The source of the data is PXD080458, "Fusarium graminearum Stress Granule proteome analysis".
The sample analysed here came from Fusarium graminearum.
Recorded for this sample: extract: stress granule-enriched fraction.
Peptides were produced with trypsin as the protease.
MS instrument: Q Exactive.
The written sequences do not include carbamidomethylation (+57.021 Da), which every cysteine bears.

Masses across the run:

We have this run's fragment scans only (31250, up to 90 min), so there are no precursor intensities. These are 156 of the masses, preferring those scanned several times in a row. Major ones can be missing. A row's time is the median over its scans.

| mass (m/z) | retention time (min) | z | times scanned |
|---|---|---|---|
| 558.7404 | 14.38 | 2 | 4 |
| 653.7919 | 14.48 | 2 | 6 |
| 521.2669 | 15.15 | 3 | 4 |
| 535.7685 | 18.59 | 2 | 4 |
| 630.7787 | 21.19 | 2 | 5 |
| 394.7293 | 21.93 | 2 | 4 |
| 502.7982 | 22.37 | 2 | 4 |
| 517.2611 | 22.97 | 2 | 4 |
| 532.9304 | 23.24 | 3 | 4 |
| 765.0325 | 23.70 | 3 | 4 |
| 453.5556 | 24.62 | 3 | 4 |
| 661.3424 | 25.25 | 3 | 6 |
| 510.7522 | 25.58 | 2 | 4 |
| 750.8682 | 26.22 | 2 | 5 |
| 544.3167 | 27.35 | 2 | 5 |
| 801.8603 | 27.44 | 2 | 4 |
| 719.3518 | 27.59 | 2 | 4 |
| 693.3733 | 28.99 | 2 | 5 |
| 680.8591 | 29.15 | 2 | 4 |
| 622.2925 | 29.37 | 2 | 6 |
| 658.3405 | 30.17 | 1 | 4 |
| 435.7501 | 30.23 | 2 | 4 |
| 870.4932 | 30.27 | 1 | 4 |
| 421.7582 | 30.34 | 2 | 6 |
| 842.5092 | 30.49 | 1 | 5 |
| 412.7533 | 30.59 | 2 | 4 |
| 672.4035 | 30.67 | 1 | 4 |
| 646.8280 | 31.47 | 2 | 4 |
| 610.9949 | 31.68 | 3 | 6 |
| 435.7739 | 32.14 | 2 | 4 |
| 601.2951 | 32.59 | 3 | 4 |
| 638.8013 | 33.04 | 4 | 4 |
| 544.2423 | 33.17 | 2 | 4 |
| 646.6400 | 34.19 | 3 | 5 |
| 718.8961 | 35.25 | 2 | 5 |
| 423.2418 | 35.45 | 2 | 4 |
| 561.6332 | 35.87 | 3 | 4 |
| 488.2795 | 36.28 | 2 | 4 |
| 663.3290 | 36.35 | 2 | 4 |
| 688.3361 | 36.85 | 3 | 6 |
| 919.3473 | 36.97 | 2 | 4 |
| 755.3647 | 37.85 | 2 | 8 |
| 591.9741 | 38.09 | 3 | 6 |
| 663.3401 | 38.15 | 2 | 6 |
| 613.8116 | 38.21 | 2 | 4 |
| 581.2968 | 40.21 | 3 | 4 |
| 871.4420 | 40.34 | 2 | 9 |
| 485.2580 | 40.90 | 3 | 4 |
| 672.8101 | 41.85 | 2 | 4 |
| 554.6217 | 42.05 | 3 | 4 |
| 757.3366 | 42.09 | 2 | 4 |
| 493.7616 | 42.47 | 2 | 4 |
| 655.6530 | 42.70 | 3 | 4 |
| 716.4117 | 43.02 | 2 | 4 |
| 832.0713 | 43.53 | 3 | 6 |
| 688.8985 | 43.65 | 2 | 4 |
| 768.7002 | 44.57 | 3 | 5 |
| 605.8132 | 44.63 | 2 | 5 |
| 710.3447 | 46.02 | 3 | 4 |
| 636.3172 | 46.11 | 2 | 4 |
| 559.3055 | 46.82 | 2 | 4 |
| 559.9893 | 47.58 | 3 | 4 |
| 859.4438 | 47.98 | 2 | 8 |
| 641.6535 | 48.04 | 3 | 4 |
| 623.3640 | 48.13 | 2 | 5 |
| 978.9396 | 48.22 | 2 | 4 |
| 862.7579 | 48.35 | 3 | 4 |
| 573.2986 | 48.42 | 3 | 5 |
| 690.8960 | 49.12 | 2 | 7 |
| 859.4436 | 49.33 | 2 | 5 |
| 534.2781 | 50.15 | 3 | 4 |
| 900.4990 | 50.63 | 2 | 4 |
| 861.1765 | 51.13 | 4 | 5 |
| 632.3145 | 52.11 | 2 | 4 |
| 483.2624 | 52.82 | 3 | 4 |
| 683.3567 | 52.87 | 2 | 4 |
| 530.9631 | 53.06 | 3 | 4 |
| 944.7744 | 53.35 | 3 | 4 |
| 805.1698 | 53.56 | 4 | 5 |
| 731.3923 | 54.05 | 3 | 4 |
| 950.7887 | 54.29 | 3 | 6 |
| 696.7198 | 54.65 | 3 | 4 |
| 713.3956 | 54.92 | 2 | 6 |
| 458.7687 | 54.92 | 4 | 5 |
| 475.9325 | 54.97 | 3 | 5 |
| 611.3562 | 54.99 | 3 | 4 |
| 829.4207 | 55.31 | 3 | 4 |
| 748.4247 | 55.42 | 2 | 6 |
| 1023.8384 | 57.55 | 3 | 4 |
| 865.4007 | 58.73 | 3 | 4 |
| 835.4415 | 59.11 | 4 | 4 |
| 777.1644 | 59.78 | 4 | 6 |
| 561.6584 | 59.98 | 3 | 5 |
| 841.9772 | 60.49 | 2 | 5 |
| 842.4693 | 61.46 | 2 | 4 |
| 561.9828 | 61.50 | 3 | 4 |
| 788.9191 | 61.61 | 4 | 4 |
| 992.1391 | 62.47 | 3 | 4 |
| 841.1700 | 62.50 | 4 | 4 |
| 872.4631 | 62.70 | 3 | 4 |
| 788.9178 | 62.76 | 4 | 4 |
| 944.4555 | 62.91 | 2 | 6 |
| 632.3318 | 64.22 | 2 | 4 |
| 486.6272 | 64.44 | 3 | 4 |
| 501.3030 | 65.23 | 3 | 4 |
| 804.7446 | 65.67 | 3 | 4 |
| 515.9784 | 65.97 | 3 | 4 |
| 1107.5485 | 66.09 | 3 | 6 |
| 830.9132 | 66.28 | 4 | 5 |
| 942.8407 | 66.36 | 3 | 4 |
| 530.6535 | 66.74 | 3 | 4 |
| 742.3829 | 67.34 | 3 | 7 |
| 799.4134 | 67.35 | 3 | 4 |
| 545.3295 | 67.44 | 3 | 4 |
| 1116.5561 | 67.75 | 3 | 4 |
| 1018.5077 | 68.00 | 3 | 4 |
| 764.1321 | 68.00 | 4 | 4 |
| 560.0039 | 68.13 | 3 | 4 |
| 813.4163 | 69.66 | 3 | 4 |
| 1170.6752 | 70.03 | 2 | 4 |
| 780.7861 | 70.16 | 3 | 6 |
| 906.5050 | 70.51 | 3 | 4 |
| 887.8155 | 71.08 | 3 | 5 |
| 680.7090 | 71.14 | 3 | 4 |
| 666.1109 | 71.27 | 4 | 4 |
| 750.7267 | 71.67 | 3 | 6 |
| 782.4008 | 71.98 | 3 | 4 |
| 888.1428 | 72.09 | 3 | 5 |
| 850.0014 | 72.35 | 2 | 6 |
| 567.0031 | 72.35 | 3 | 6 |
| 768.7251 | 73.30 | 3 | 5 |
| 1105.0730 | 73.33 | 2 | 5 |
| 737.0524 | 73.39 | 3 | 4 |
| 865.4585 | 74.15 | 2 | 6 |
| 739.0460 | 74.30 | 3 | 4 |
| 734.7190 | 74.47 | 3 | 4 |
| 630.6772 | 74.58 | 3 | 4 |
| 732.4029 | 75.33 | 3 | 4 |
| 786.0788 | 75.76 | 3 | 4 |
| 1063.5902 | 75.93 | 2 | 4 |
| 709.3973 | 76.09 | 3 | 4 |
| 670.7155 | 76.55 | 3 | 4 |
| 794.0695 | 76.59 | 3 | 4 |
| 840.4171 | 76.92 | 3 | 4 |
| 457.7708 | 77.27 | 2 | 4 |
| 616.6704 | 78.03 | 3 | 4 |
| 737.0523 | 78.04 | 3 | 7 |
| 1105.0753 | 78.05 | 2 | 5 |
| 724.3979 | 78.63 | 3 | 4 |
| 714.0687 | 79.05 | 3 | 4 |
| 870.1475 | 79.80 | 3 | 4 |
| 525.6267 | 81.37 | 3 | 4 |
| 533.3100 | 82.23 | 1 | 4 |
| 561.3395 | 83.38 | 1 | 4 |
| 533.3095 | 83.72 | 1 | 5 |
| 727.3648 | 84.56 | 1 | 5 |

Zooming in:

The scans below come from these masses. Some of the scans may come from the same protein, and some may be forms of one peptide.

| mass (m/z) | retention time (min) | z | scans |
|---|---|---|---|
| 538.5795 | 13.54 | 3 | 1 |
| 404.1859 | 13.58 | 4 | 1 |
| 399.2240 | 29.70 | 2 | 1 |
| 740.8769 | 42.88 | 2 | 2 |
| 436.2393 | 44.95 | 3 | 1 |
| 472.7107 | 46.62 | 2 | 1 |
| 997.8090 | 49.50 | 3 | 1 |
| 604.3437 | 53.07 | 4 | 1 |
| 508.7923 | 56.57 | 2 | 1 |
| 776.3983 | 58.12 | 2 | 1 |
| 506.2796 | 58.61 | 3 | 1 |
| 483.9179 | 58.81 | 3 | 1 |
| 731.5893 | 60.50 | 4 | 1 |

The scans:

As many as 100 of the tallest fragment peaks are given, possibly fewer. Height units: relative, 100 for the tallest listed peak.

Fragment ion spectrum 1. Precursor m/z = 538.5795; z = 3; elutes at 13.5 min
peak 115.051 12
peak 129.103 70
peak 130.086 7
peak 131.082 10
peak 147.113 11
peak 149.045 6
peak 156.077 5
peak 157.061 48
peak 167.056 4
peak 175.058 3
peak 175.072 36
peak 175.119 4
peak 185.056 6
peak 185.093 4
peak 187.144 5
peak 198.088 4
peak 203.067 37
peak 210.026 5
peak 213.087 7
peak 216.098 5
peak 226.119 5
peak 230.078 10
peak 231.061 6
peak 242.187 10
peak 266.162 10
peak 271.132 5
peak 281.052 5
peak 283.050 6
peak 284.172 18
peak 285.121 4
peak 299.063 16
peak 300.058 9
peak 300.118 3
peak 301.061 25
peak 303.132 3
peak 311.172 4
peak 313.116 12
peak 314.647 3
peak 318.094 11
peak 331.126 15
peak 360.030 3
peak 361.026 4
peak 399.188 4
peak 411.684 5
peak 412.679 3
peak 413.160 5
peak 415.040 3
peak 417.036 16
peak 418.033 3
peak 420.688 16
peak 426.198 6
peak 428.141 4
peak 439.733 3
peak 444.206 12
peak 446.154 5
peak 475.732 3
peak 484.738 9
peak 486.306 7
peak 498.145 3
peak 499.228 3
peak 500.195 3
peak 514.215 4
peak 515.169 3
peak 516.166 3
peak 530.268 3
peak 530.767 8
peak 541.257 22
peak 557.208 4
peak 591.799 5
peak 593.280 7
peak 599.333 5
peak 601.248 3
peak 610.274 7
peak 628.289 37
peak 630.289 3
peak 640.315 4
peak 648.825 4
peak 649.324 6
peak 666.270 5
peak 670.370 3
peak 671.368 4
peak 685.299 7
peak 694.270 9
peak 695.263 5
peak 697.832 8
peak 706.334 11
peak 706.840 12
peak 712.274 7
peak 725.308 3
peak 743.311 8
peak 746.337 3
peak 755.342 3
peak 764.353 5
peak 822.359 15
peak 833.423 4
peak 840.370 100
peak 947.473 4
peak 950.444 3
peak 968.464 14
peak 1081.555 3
Peak labels:
- 129.103: y1-H2O
- 130.086: y1-NH3
- 147.113: y1
- 175.072: a2
- 185.056: b2-H2O
- 185.093: int SP
- 198.088: int NT-H2O
- 203.067: b2
- 213.087: int PD
- 216.098: int NT
- 230.078: int DN
- 231.061: int DD
- 242.187: int LK
- 266.162: y2-H2O
- 271.132: y4++
- 284.172: y2
- 300.118: int PDS
- 313.116: int DNT-H2O
- 314.647: y5++
- 318.094: b3
- 331.126: int DNT
- 411.684: y7-H2O++
- 420.688: y7++
- 444.206: y3
- 446.154: int DDNT
- 475.732: y8-H2O++
- 484.738: y8++
- 515.169: b5-H2O
- 541.257: y4
- 557.208: int PDSPC
- 591.799: y10++
- 610.274: y5-H2O
- 628.289: y5
- 640.315: y11-NH3++
- 648.825: y11++
- 697.832: y12-NH3++
- 706.334: y12++
- 706.840: y12++ M+1
- 725.308: y6-H2O
- 743.311: y6
- 755.342: y13-NH3++
- 822.359: y7-H2O
- 840.370: y7
- 950.444: y8-H2O
- 968.464: y8
- 1081.555: y9
Peptide: SDDNTLKPDSPCHK
Estimated confidence: very strong
Other candidates: none
Source protein: Chromosome 2, complete genome (FG02984.1, A0A098DGV9, Gibberella zeae)

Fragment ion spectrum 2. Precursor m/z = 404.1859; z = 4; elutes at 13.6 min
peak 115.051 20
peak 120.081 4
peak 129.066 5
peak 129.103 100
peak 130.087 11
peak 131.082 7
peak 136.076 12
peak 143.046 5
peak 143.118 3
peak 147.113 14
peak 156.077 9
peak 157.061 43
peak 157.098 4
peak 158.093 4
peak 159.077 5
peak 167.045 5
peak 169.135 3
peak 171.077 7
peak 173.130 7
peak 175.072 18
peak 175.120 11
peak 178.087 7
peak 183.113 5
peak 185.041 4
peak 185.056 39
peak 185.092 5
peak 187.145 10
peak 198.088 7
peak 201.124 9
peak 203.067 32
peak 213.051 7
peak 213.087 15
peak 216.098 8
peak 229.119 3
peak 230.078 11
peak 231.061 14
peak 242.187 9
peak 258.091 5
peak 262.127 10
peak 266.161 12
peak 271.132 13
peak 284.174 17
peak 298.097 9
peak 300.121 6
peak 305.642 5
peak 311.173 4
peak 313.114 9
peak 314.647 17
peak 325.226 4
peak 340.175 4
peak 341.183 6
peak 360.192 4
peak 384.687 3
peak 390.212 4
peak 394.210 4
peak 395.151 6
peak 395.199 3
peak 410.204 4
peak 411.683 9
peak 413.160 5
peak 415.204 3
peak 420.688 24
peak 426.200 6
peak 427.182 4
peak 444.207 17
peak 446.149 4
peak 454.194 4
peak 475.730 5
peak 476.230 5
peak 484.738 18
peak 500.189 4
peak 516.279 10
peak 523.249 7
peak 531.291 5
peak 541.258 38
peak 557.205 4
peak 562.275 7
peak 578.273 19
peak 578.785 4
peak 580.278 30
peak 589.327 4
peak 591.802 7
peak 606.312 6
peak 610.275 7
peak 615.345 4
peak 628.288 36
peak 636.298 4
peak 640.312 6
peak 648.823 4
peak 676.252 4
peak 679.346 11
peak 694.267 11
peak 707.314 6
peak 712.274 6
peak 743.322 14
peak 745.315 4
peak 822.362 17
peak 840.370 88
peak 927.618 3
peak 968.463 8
Same neutral mass as scan 1, at another charge and at about the same time. Recurring here: that scan's y5++, y6, y7, y7++, y8, y8++, y10++ and y11++.
Peak labels:
- 129.103: y1-H2O
- 130.087: y1-NH3
- 147.113: y1
- 157.098: int SP-CO
- 175.072: a2
- 185.056: b2-H2O
- 185.092: int SP
- 198.088: int NT-H2O
- 203.067: b2
- 213.087: int PD
- 216.098: int NT
- 230.078: int DN
- 231.061: int DD
- 242.187: int LK
- 258.091: int PC
- 266.161: y2-H2O
- 271.132: y4++
- 284.174: y2
- 298.097: int CH
- 300.121: int PDS
- 305.642: y5-H2O++
- 314.647: y5++
- 341.183: int KPD
- 395.151: int PCH
- 411.683: y7-H2O++
- 420.688: y7++
- 427.182: y3-NH3
- 444.207: y3
- 475.730: y8-H2O++
- 476.230: y8-H2O++ M+1
- 484.738: y8++
- 523.249: y4-H2O
- 541.258: y4
- 557.205: int PDSPC
- 591.802: y10++
- 610.275: y5-H2O
- 628.288: y5
- 640.312: y11-NH3++
- 648.823: y11++
- 694.267: int PDSPCH
- 743.322: y6
- 822.362: y7-H2O
- 840.370: y7
- 968.463: y8
Peptide: SDDNTLKPDSPCHK
Estimated confidence: very strong
Other candidates: none
Source protein: Chromosome 2, complete genome (FG02984.1, A0A098DGV9, Gibberella zeae)

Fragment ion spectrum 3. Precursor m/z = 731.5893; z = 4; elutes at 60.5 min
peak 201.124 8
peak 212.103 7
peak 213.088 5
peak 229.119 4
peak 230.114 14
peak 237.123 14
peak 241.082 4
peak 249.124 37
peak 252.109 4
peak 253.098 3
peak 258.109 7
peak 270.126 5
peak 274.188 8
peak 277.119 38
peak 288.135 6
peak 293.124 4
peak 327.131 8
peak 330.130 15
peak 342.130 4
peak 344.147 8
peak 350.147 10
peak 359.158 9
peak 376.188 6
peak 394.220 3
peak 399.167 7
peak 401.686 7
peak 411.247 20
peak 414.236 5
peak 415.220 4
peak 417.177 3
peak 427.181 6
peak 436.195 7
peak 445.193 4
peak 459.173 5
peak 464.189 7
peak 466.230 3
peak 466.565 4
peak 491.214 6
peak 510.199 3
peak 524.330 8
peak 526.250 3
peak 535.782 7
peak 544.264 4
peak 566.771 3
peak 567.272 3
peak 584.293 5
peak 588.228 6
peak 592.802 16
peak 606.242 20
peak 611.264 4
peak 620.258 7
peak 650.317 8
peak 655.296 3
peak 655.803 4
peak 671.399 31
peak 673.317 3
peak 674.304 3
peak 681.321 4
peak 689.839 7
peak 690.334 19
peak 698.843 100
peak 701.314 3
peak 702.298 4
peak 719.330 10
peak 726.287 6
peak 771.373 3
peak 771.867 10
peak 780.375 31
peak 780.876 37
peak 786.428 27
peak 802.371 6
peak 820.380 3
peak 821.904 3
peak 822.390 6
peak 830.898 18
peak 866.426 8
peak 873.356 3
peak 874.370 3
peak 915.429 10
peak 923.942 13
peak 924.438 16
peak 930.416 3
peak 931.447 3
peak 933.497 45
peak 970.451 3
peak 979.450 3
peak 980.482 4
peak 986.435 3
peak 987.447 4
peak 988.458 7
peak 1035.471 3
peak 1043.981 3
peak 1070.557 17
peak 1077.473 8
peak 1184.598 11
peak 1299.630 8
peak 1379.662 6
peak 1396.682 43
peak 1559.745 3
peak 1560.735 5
Peak labels:
- 201.124: int EV-CO
- 212.103: int TQ-H2O
- 213.088: int PD
- 229.119: int EV
- 230.114: int TQ
- 249.124: a2
- 252.109: int NH
- 258.109: int QE
- 270.126: int WT-H2O
- 274.188: y2
- 277.119: b2
- 288.135: int WT
- 327.131: int PDN
- 330.130: int VDD
- 344.147: int EVD
- 359.158: int TQE
- 376.188: b3
- 394.220: y3-NH3
- 399.167: int EWT-H2O
- 411.247: y3
- 417.177: int EWT
- 445.193: int DDIT
- 459.173: int EVDD
- 464.189: int PDNH
- 466.230: y11+++
- 466.565: y11+++ M+1
- 491.214: b4
- 524.330: y4
- 535.782: y8++
- 584.293: y9-NH3++
- 588.228: b5-H2O
- 592.802: y9++
- 606.242: b5
- 650.317: y10++
- 671.399: y5
- 689.839: y11-H2O++
- 690.334: y11-NH3++
- 698.843: y11++
- 701.314: b6-H2O
- 719.330: b6
- 726.287: int PDNHFD
- 771.373: y12-H2O++
- 771.867: y12-NH3++
- 780.375: y12++
- 780.876: y12++ M+1
- 786.428: y6
- 802.371: b7-H2O
- 820.380: b7
- 822.390: y13-NH3++
- 830.898: y13++
- 915.429: y14-NH3++
- 923.942: y14++
- 924.438: y14++ M+1
- 930.416: b8-H2O
- 933.497: y7
- 979.450: y15-H2O++
- 988.458: y15++
- 1043.981: y16-NH3++
- 1070.557: y8
- 1077.473: b9
- 1184.598: y9
- 1299.630: y10
- 1379.662: y11-NH3
- 1396.682: y11
- 1559.745: y12
- 1560.735: y12 M+1
Peptide: FEVDDITQEWTYPDNHFDFIHVR
Estimated confidence: very strong
Other candidates: none
Source protein: Chromosome 2, complete genome (FG02984.1, A0A098DGV9, Gibberella zeae)

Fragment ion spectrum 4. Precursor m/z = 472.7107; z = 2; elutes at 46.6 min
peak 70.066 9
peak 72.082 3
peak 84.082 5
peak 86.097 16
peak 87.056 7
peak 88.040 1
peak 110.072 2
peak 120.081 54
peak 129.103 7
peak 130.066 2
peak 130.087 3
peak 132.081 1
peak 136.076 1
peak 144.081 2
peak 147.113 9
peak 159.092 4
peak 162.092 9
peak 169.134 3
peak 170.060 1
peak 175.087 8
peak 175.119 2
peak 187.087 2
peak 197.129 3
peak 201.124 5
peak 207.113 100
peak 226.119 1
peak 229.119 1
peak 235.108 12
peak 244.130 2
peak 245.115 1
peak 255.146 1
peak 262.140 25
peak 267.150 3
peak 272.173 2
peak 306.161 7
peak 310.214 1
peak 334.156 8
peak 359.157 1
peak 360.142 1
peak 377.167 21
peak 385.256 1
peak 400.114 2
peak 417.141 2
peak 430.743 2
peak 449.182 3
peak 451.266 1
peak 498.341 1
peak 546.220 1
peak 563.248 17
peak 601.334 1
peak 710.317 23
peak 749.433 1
Peak labels:
- 84.082: immonium K-NH3
- 88.040: immonium D
- 120.081: immonium F
- 129.103: y1-H2O
- 130.087: y1-NH3
- 147.113: y1
- 159.092: immonium W
- 207.113: a2
- 235.108: b2
- 244.130: y2-H2O
- 245.115: y2-NH3
- 262.140: y2
- 306.161: int FW-CO
- 334.156: int FW
- 359.157: y3-H2O
- 360.142: y3-NH3
- 377.167: y3
- 417.141: int WDD
- 449.182: int FWD
- 546.220: y4-NH3
- 563.248: y4
- 710.317: y5
Peptide: SFFWDDK
Estimated confidence: very strong
Other candidates: none
Source protein: Chromosome 2, complete genome (FG02984.1, A0A098DGV9, Gibberella zeae)

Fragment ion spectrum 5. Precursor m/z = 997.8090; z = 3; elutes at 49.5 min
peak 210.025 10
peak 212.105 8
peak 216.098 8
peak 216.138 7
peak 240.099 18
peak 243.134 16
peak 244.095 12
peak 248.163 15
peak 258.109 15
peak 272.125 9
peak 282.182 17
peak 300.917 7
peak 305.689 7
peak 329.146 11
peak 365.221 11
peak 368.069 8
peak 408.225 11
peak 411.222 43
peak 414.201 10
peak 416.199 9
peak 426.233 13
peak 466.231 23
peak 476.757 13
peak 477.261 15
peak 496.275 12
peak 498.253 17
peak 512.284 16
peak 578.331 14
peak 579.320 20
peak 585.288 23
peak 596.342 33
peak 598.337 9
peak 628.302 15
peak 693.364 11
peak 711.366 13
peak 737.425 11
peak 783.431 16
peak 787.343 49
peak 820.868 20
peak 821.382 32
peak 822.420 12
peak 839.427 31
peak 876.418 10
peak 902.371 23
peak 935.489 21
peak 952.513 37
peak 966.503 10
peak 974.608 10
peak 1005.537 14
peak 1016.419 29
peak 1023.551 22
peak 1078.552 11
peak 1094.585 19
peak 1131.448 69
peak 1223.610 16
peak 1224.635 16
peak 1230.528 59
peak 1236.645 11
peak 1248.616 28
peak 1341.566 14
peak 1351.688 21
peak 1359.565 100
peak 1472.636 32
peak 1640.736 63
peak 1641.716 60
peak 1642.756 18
Peak labels:
- 216.098: b2
- 240.099: int EQ-H2O
- 243.134: int IE
- 244.095: int DQ
- 248.163: y2
- 258.109: int EQ
- 272.125: int AAE
- 282.182: int PAI
- 329.146: int AEQ
- 408.225: b4-H2O
- 411.222: y3
- 414.201: int GLDQ
- 426.233: b4
- 466.231: b5-NH3
- 496.275: int PIGLD
- 498.253: y4
- 578.331: b6-H2O
- 579.320: b6-NH3
- 585.288: y5
- 596.342: b6
- 693.364: b7-H2O
- 711.366: b7
- 787.343: y7
- 820.868: y15++
- 839.427: b8
- 902.371: y8
- 935.489: b9-NH3
- 952.513: b9
- 1005.537: b10-H2O
- 1016.419: y9
- 1023.551: b10
- 1094.585: b11
- 1131.448: y10
- 1223.610: b12
- 1230.528: y11
- 1341.566: y12-H2O
- 1351.688: b13
- 1359.565: y12
- 1472.636: y13
- 1640.736: y15
Peptide: QSPIGLDQIAAEQPAIEVDNDSDSSYTK
Estimated confidence: very strong
Other candidates: none
Source protein: Chromosome 2, complete genome (FG02984.1, A0A098DGV9, Gibberella zeae)

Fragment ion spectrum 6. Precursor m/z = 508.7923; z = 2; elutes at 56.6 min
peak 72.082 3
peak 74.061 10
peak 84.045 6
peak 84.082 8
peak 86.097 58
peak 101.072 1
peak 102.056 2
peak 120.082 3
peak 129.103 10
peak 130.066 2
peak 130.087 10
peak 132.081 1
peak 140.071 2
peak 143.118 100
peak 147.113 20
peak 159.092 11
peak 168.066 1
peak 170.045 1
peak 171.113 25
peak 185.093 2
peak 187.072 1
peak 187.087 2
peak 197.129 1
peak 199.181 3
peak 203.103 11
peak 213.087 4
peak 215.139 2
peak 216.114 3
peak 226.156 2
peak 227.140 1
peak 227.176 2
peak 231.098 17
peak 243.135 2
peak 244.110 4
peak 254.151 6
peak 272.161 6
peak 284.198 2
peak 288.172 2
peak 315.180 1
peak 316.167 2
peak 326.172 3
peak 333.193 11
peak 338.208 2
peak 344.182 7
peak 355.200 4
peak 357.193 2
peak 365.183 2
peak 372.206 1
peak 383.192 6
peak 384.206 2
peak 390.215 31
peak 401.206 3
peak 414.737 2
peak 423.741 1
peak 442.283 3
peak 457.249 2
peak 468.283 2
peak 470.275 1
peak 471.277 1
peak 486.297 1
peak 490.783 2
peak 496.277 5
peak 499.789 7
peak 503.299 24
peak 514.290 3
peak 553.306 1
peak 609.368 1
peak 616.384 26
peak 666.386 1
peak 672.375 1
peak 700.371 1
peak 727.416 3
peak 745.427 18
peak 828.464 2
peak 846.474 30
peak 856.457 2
Peak labels:
- 74.061: immonium T
- 84.045: immonium E-H2O
- 84.082: immonium K-NH3
- 86.097: immonium L/I
- 102.056: immonium E
- 129.103: y1-H2O
- 130.087: y1-NH3
- 143.118: a2
- 147.113: y1
- 159.092: immonium W
- 171.113: b2
- 197.129: int LT-H2O
- 199.181: int LL-CO
- 203.103: int TE-CO
- 213.087: int TE-H2O
- 215.139: int LT
- 216.114: int GW-CO
- 227.176: int LL
- 231.098: int TE
- 243.135: int EL
- 244.110: int GW
- 254.151: b3-H2O
- 272.161: b3
- 284.198: int LLG
- 315.180: y2-H2O
- 316.167: y2-NH3
- 326.172: int LTE-H2O
- 333.193: y2
- 344.182: int LTE
- 357.193: int LGW
- 372.206: y3-H2O
- 383.192: b4-H2O
- 390.215: y3
- 401.206: b4
- 414.737: y7-H2O++
- 423.741: y7++
- 470.275: int LLGW
- 471.277: y8-H2O++
- 486.297: a5
- 496.277: b5-H2O
- 499.789: precursor-H2O++
- 503.299: y4
- 514.290: b5
- 609.368: b6-H2O
- 616.384: y5
- 666.386: b7-H2O
- 727.416: y6-H2O
- 745.427: y6
- 828.464: y7-H2O
- 846.474: y7
Peptide: GLTELLGWK
Estimated confidence: very strong
Other candidates: none
Source protein: Chromosome 2, complete genome (FG02984.1, A0A098DGV9, Gibberella zeae)

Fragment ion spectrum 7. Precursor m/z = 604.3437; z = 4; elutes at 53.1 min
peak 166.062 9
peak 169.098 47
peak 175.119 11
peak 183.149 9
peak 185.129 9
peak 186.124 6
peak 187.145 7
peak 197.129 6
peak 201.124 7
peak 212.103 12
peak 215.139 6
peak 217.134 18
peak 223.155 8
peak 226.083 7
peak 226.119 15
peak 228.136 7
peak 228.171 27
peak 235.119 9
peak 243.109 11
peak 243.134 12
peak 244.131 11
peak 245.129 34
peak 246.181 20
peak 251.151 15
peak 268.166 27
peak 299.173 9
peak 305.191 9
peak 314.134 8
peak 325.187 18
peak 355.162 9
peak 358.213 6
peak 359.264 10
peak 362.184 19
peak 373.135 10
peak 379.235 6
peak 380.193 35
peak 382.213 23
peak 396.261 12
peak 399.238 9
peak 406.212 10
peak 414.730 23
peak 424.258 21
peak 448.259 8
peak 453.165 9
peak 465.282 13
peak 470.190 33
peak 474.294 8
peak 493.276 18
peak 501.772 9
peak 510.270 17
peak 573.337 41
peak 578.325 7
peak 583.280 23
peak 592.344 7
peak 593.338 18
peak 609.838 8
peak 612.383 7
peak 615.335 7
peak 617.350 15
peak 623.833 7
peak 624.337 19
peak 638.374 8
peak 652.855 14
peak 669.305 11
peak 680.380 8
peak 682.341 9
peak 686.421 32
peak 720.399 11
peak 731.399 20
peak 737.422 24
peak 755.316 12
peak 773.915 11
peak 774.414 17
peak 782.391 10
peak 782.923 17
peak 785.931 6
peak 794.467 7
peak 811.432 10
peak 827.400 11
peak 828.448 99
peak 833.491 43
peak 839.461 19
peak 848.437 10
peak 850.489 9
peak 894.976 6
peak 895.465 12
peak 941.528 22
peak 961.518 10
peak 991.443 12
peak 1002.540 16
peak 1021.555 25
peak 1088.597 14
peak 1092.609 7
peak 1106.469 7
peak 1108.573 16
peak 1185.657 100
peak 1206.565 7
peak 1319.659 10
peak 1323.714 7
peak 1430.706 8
Peak labels: none made
Peptide: no confident match

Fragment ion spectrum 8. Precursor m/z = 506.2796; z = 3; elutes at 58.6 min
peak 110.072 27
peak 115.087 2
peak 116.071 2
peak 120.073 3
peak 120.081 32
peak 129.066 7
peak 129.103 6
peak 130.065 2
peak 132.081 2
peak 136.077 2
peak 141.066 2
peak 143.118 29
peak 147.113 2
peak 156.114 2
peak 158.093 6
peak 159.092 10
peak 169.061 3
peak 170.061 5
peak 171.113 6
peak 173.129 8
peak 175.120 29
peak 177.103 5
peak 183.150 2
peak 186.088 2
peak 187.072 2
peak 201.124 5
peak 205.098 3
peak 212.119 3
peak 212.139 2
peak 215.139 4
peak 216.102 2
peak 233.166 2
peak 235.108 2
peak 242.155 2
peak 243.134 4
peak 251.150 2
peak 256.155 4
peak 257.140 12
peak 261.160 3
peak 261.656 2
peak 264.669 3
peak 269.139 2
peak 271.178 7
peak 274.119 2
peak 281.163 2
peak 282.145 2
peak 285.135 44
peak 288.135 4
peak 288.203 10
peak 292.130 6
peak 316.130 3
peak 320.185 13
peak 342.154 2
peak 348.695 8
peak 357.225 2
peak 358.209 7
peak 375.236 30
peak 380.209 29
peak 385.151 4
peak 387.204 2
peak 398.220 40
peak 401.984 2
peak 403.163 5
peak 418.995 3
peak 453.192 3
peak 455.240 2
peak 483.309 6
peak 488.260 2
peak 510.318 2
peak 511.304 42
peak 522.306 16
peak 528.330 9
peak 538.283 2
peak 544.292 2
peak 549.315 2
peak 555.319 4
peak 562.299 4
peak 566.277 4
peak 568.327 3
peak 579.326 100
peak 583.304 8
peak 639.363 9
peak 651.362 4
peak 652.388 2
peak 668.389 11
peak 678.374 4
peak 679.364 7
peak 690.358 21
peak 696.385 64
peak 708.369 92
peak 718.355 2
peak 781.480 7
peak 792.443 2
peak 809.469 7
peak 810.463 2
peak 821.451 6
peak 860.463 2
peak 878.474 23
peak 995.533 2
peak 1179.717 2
Peak labels:
- 110.072: immonium H
- 120.081: immonium F
- 143.118: int GL-CO
- 158.093: y1-NH3
- 169.061: int EG-H2O
- 171.113: int GL
- 173.129: int SI-CO
- 175.120: y1
- 177.103: int GF-CO
- 186.088: int QG
- 187.072: int EG
- 201.124: int SI
- 205.098: int GF
- 215.139: int LE-CO
- 233.166: int FL-CO
- 235.108: int FS
- 243.134: int LE
- 256.155: b4++
- 257.140: a2
- 261.160: int FL
- 261.656: y4++
- 271.178: y2-NH3
- 274.119: int GFS-H2O
- 281.163: y5-H2O++
- 285.135: b2
- 288.203: y2
- 292.130: int GFS
- 320.185: b5++
- 348.695: b6++
- 357.225: y3-H2O
- 358.209: y3-NH3
- 375.236: y3
- 380.209: b3-H2O
- 398.220: b3
- 483.309: a4
- 511.304: b4
- 522.306: y4
- 562.299: y5-NH3
- 579.326: y5
- 639.363: b5
- 668.389: a6
- 678.374: b6-H2O
- 679.364: b6-NH3
- 690.358: y6-H2O
- 696.385: b6
- 708.369: y6
- 792.443: b7-NH3
- 809.469: b7
- 821.451: y7
- 860.463: y8-H2O
- 878.474: y8
- 995.533: b9
Peptide: HFLLQGLEGFSIR
Estimated confidence: very strong
Other candidates: none
Source protein: Chromosome 2, complete genome (FG02984.1, A0A098DGV9, Gibberella zeae)

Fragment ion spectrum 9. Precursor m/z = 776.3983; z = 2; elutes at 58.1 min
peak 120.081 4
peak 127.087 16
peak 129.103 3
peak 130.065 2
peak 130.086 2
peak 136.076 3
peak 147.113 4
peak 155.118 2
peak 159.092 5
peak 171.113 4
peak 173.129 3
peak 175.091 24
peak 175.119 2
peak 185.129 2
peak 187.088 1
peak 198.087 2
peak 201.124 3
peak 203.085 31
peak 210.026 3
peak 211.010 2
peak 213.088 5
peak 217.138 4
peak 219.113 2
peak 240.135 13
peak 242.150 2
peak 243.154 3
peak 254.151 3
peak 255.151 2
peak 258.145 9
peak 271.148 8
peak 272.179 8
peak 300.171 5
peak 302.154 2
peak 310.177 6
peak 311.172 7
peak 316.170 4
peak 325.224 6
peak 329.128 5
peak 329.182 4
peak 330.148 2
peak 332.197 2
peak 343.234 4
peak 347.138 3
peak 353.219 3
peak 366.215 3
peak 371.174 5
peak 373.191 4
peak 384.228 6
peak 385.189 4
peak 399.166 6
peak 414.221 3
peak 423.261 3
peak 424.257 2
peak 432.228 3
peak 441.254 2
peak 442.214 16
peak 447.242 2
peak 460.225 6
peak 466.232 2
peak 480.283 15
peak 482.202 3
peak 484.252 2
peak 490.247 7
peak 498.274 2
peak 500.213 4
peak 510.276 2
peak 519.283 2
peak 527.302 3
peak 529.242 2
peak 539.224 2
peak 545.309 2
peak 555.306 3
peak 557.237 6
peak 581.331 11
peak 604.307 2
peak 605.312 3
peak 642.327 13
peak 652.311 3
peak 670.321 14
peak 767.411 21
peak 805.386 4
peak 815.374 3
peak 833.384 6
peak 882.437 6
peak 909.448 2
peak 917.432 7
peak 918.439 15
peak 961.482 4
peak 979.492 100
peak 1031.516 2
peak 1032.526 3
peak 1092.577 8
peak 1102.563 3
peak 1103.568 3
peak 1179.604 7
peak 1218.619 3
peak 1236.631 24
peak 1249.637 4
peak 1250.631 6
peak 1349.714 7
Peak labels:
- 129.103: y1-H2O
- 130.086: y1-NH3
- 136.076: immonium Y
- 147.113: y1
- 159.092: immonium W
- 171.113: int IG
- 173.129: int SI-CO
- 175.091: a2
- 201.124: int SI
- 203.085: b2
- 213.088: int PD
- 240.135: int IGS-H2O
- 258.145: int IGS
- 302.154: int MIG
- 310.177: y2
- 316.170: b3
- 373.191: b4
- 399.166: int PDW
- 423.261: y3
- 432.228: a5
- 442.214: b5-H2O
- 460.225: b5
- 480.283: y4
- 490.247: y8++
- 500.213: int PDWT
- 557.237: int PDWTG
- 581.331: y5
- 670.321: int PDWTGL
- 767.411: y6
- 882.437: y7
- 961.482: y8-H2O
- 979.492: y8
- 1092.577: y9
- 1179.604: y10
- 1218.619: y11-H2O
- 1236.631: y11
- 1349.714: y12
Peptide: AMIGSIPDWTGLYK
Estimated confidence: very strong
Other candidates: none
Source protein: Chromosome 2, complete genome (FG02984.1, A0A098DGV9, Gibberella zeae)

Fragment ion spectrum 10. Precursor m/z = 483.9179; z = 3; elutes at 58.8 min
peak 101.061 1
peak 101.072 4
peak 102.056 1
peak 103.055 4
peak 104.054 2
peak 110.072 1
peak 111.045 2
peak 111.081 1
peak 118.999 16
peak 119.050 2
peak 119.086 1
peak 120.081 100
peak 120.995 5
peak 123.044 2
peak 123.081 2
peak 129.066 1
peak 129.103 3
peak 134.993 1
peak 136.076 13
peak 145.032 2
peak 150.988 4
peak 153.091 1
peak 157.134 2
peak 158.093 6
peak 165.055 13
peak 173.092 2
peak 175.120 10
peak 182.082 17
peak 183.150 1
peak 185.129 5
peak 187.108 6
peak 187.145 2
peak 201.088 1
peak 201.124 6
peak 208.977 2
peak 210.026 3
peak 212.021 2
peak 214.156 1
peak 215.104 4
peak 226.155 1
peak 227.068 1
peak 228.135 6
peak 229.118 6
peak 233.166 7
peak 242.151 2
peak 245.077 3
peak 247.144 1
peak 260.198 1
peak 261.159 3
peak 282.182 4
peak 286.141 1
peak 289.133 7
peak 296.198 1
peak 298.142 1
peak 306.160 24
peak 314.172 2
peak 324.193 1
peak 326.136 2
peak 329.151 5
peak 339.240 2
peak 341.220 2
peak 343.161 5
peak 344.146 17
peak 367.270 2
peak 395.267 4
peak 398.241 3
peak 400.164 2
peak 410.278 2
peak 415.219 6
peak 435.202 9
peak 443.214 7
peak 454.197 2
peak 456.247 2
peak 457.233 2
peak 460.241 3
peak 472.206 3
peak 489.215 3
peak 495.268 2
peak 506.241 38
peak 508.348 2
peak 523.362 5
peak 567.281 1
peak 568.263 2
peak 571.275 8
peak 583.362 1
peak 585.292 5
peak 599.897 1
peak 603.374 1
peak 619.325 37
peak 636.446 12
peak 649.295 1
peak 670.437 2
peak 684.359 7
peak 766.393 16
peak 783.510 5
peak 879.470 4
Peak labels:
- 101.072: immonium Q
- 102.056: immonium E
- 104.054: immonium M
- 120.081: immonium F
- 157.134: int LA-CO
- 158.093: y1-NH3
- 173.092: int AE-CO
- 175.120: y1
- 185.129: int LA
- 187.108: int DV-CO
- 201.088: int AE
- 201.124: a2
- 214.156: int QL-CO
- 215.104: int DV
- 227.068: int ED-H2O
- 228.135: int VQ
- 229.118: b2
- 233.166: int LF-CO
- 242.151: int QL
- 245.077: int ED
- 261.159: int LF
- 289.133: y2-NH3
- 306.160: y2
- 314.172: int LAE
- 326.136: b3-H2O
- 341.220: int VQL
- 343.161: int DVQ
- 344.146: b3
- 415.219: a4
- 435.202: y3
- 443.214: b4
- 456.247: int DVQL
- 472.206: int EDVQ
- 489.215: y4-NH3
- 495.268: y8-H2O++
- 506.241: y4
- 571.275: b5
- 619.325: y5
- 684.359: b6
- 766.393: y6
- 879.470: y7
Peptide: VEDVQLFLAEMR
Estimated confidence: very strong
Other candidates: none
Source protein: Chromosome 2, complete genome (FG02984.1, A0A098DGV9, Gibberella zeae)
Further peaks fit a co-eluting peptide: KPLALLFY (2+), giving y1 182.082, b2 226.155, y2 329.151, b3 339.240, b4 410.278, b5 523.362, b6 636.446, b7 783.510

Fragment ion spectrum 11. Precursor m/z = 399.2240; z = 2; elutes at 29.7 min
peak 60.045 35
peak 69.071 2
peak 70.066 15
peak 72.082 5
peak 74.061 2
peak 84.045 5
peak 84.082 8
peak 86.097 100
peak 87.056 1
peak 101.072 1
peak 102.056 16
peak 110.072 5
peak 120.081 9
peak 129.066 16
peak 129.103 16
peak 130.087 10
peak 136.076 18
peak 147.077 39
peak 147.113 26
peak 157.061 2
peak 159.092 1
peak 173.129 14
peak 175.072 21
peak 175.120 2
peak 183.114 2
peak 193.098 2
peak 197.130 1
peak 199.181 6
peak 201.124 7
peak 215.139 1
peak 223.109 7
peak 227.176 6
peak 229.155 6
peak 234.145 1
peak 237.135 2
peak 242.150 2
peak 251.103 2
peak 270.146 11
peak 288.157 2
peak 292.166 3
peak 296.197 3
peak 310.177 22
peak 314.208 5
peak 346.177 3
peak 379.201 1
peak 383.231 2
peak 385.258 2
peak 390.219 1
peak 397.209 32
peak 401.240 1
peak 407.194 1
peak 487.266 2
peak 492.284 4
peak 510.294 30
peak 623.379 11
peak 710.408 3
Peak labels:
- 60.045: a1
- 84.082: immonium K-NH3
- 86.097: immonium L/I
- 129.103: y1-H2O
- 130.087: y1-NH3
- 136.076: immonium Y
- 147.077: a2
- 147.113: y1
- 157.061: b2-H2O
- 173.129: int SI-CO
- 175.072: b2
- 183.114: int SI-H2O
- 199.181: int IL-CO
- 201.124: int SI
- 223.109: int SY-CO
- 227.176: int IL
- 251.103: int SY
- 270.146: b3-H2O
- 288.157: b3
- 292.166: y2-H2O
- 296.197: int SIL-H2O
- 310.177: y2
- 314.208: int SIL
- 379.201: y3-H2O
- 383.231: b4-H2O
- 390.219: precursor-H2O++
- 397.209: y3
- 401.240: b4
- 492.284: y4-H2O
- 510.294: y4
- 623.379: y5
- 710.408: y6
Peptide: SSILSYK
Estimated confidence: very strong
Other candidates: none
Source protein: Chromosome 2, complete genome (FG02984.1, A0A098DGV9, Gibberella zeae)

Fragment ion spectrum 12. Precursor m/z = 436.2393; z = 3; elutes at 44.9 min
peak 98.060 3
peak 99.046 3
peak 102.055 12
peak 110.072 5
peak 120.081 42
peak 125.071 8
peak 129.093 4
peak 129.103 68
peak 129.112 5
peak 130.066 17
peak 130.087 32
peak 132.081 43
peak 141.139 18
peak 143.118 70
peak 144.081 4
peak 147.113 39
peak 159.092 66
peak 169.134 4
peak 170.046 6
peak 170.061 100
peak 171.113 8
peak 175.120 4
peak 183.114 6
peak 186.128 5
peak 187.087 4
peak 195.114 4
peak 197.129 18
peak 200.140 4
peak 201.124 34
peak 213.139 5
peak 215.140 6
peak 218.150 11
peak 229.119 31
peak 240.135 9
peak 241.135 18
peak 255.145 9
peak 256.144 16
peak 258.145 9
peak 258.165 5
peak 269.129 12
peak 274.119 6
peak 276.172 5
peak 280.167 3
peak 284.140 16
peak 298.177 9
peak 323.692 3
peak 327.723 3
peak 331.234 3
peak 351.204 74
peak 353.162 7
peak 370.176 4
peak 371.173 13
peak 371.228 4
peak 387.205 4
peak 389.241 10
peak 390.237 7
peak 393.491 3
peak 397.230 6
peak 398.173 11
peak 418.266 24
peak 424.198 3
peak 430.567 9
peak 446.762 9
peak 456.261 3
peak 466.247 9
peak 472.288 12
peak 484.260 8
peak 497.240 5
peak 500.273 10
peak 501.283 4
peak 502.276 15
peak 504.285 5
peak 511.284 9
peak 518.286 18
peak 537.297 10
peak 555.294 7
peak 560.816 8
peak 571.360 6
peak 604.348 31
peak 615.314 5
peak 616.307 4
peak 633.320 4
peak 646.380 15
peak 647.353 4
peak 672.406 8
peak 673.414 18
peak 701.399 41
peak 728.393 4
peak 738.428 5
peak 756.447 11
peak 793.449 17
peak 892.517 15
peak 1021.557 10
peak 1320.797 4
Peak labels:
- 102.055: immonium E
- 120.081: immonium F
- 129.103: y1-H2O
- 130.066: y2-NH3++
- 130.087: y1-NH3
- 147.113: y1
- 159.092: immonium W
- 258.145: y2-H2O
- 298.177: y7+++
- 323.692: y5++
- 371.228: y3-H2O
- 387.205: a3
- 389.241: y3
- 397.230: y6++
- 430.567: precursor-NH3+++
- 446.762: y7++
- 500.273: y4-H2O
- 502.276: y8-H2O++
- 504.285: int EVFK
- 511.284: y8++
- 518.286: y4
- 560.816: y9++
- 646.380: y5
- 793.449: y6
- 892.517: y7
- 1021.557: y8
Peptide: WVEVFKEIEK
Estimated confidence: very strong
Other candidates: none
Source protein: Chromosome 2, complete genome (FG02984.1, A0A098DGV9, Gibberella zeae)

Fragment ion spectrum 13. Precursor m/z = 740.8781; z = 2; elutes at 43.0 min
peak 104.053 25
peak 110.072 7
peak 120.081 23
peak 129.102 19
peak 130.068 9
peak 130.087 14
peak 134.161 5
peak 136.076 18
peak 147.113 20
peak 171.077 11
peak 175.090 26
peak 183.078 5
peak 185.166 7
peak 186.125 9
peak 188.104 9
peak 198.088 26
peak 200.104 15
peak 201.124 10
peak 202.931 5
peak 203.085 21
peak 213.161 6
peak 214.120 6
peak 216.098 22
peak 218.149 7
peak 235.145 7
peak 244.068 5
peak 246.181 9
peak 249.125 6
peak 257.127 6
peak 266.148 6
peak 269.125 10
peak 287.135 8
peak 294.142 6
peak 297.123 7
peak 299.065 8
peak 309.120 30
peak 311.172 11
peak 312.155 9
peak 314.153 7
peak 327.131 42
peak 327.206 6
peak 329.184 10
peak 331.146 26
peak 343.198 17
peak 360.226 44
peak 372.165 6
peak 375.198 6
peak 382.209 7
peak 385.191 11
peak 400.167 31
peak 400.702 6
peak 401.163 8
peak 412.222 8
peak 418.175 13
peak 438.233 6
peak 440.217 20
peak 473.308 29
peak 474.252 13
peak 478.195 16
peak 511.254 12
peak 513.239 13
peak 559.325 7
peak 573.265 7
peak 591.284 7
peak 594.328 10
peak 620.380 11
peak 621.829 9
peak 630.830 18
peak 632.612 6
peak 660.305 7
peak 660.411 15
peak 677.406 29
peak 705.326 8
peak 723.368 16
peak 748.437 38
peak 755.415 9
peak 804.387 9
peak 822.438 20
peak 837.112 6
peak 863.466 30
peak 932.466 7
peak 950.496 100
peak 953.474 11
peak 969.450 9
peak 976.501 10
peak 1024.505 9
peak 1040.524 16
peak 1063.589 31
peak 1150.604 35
Peak labels:
- 104.053: immonium M
- 120.081: immonium F
- 129.102: y1-H2O
- 130.087: y1-NH3
- 147.113: y1
- 175.090: a2
- 186.125: int NV-CO
- 200.104: int AQ
- 201.124: int SI
- 203.085: b2
- 214.120: int NV
- 246.181: y2
- 269.125: int AQS-H2O
- 287.135: int AQS
- 311.172: int QSI-H2O
- 327.206: int INV
- 329.184: int QSI
- 331.146: b3
- 343.198: y3-NH3
- 360.226: y3
- 400.167: b4-H2O
- 418.175: b4
- 473.308: y4
- 620.380: y5
- 630.830: y12-H2O++
- 677.406: y6
- 748.437: y7
- 863.466: y8
- 950.496: y9
- 1063.589: y10
- 1150.604: y11
Peptide: MAQSISDAGFINVK
Estimated confidence: very strong
Other candidates: none
Source protein: Chromosome 2, complete genome (FG02984.1, A0A098DGV9, Gibberella zeae)
Further peaks fit a co-eluting peptide: QSQLAMVETFQAK (2+), giving b2 216.098, y2 218.149, y5 594.328, y6 723.368, y7 822.438, y8 953.474

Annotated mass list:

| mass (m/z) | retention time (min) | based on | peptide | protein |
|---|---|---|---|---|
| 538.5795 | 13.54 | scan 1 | SDDNTLKPDSPCHK | Chromosome 2, complete genome (A0A098DGV9) |
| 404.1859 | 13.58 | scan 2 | SDDNTLKPDSPCHK | Chromosome 2, complete genome (A0A098DGV9) |
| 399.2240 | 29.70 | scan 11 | SSILSYK | Chromosome 2, complete genome (A0A098DGV9) |
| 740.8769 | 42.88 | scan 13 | MAQSISDAGFINVK | Chromosome 2, complete genome (A0A098DGV9) |
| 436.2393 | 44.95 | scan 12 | WVEVFKEIEK | Chromosome 2, complete genome (A0A098DGV9) |
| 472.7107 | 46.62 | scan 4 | SFFWDDK | Chromosome 2, complete genome (A0A098DGV9) |
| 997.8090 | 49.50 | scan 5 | QSPIGLDQIAAEQPAIEVDNDSDSSYTK | Chromosome 2, complete genome (A0A098DGV9) |
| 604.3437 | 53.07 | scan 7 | unlabelled | - |
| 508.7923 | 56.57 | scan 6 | GLTELLGWK | Chromosome 2, complete genome (A0A098DGV9) |
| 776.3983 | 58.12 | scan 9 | AMIGSIPDWTGLYK | Chromosome 2, complete genome (A0A098DGV9) |
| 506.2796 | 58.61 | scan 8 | HFLLQGLEGFSIR | Chromosome 2, complete genome (A0A098DGV9) |
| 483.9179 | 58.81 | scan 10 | VEDVQLFLAEMR | Chromosome 2, complete genome (A0A098DGV9) |
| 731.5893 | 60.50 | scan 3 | FEVDDITQEWTYPDNHFDFIHVR | Chromosome 2, complete genome (A0A098DGV9) |

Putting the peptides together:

- Scans 1, 2, 3, 4, 5, 6, 8, 9, 10, 11, 12 and 13: 11 peptides of Chromosome 2, complete genome (FG02984.1, A0A098DGV9, Gibberella zeae). These scans cover residues 16-43, 55-61, 157-193, 216-239, 244-264 and 290-323 of its 347 residues.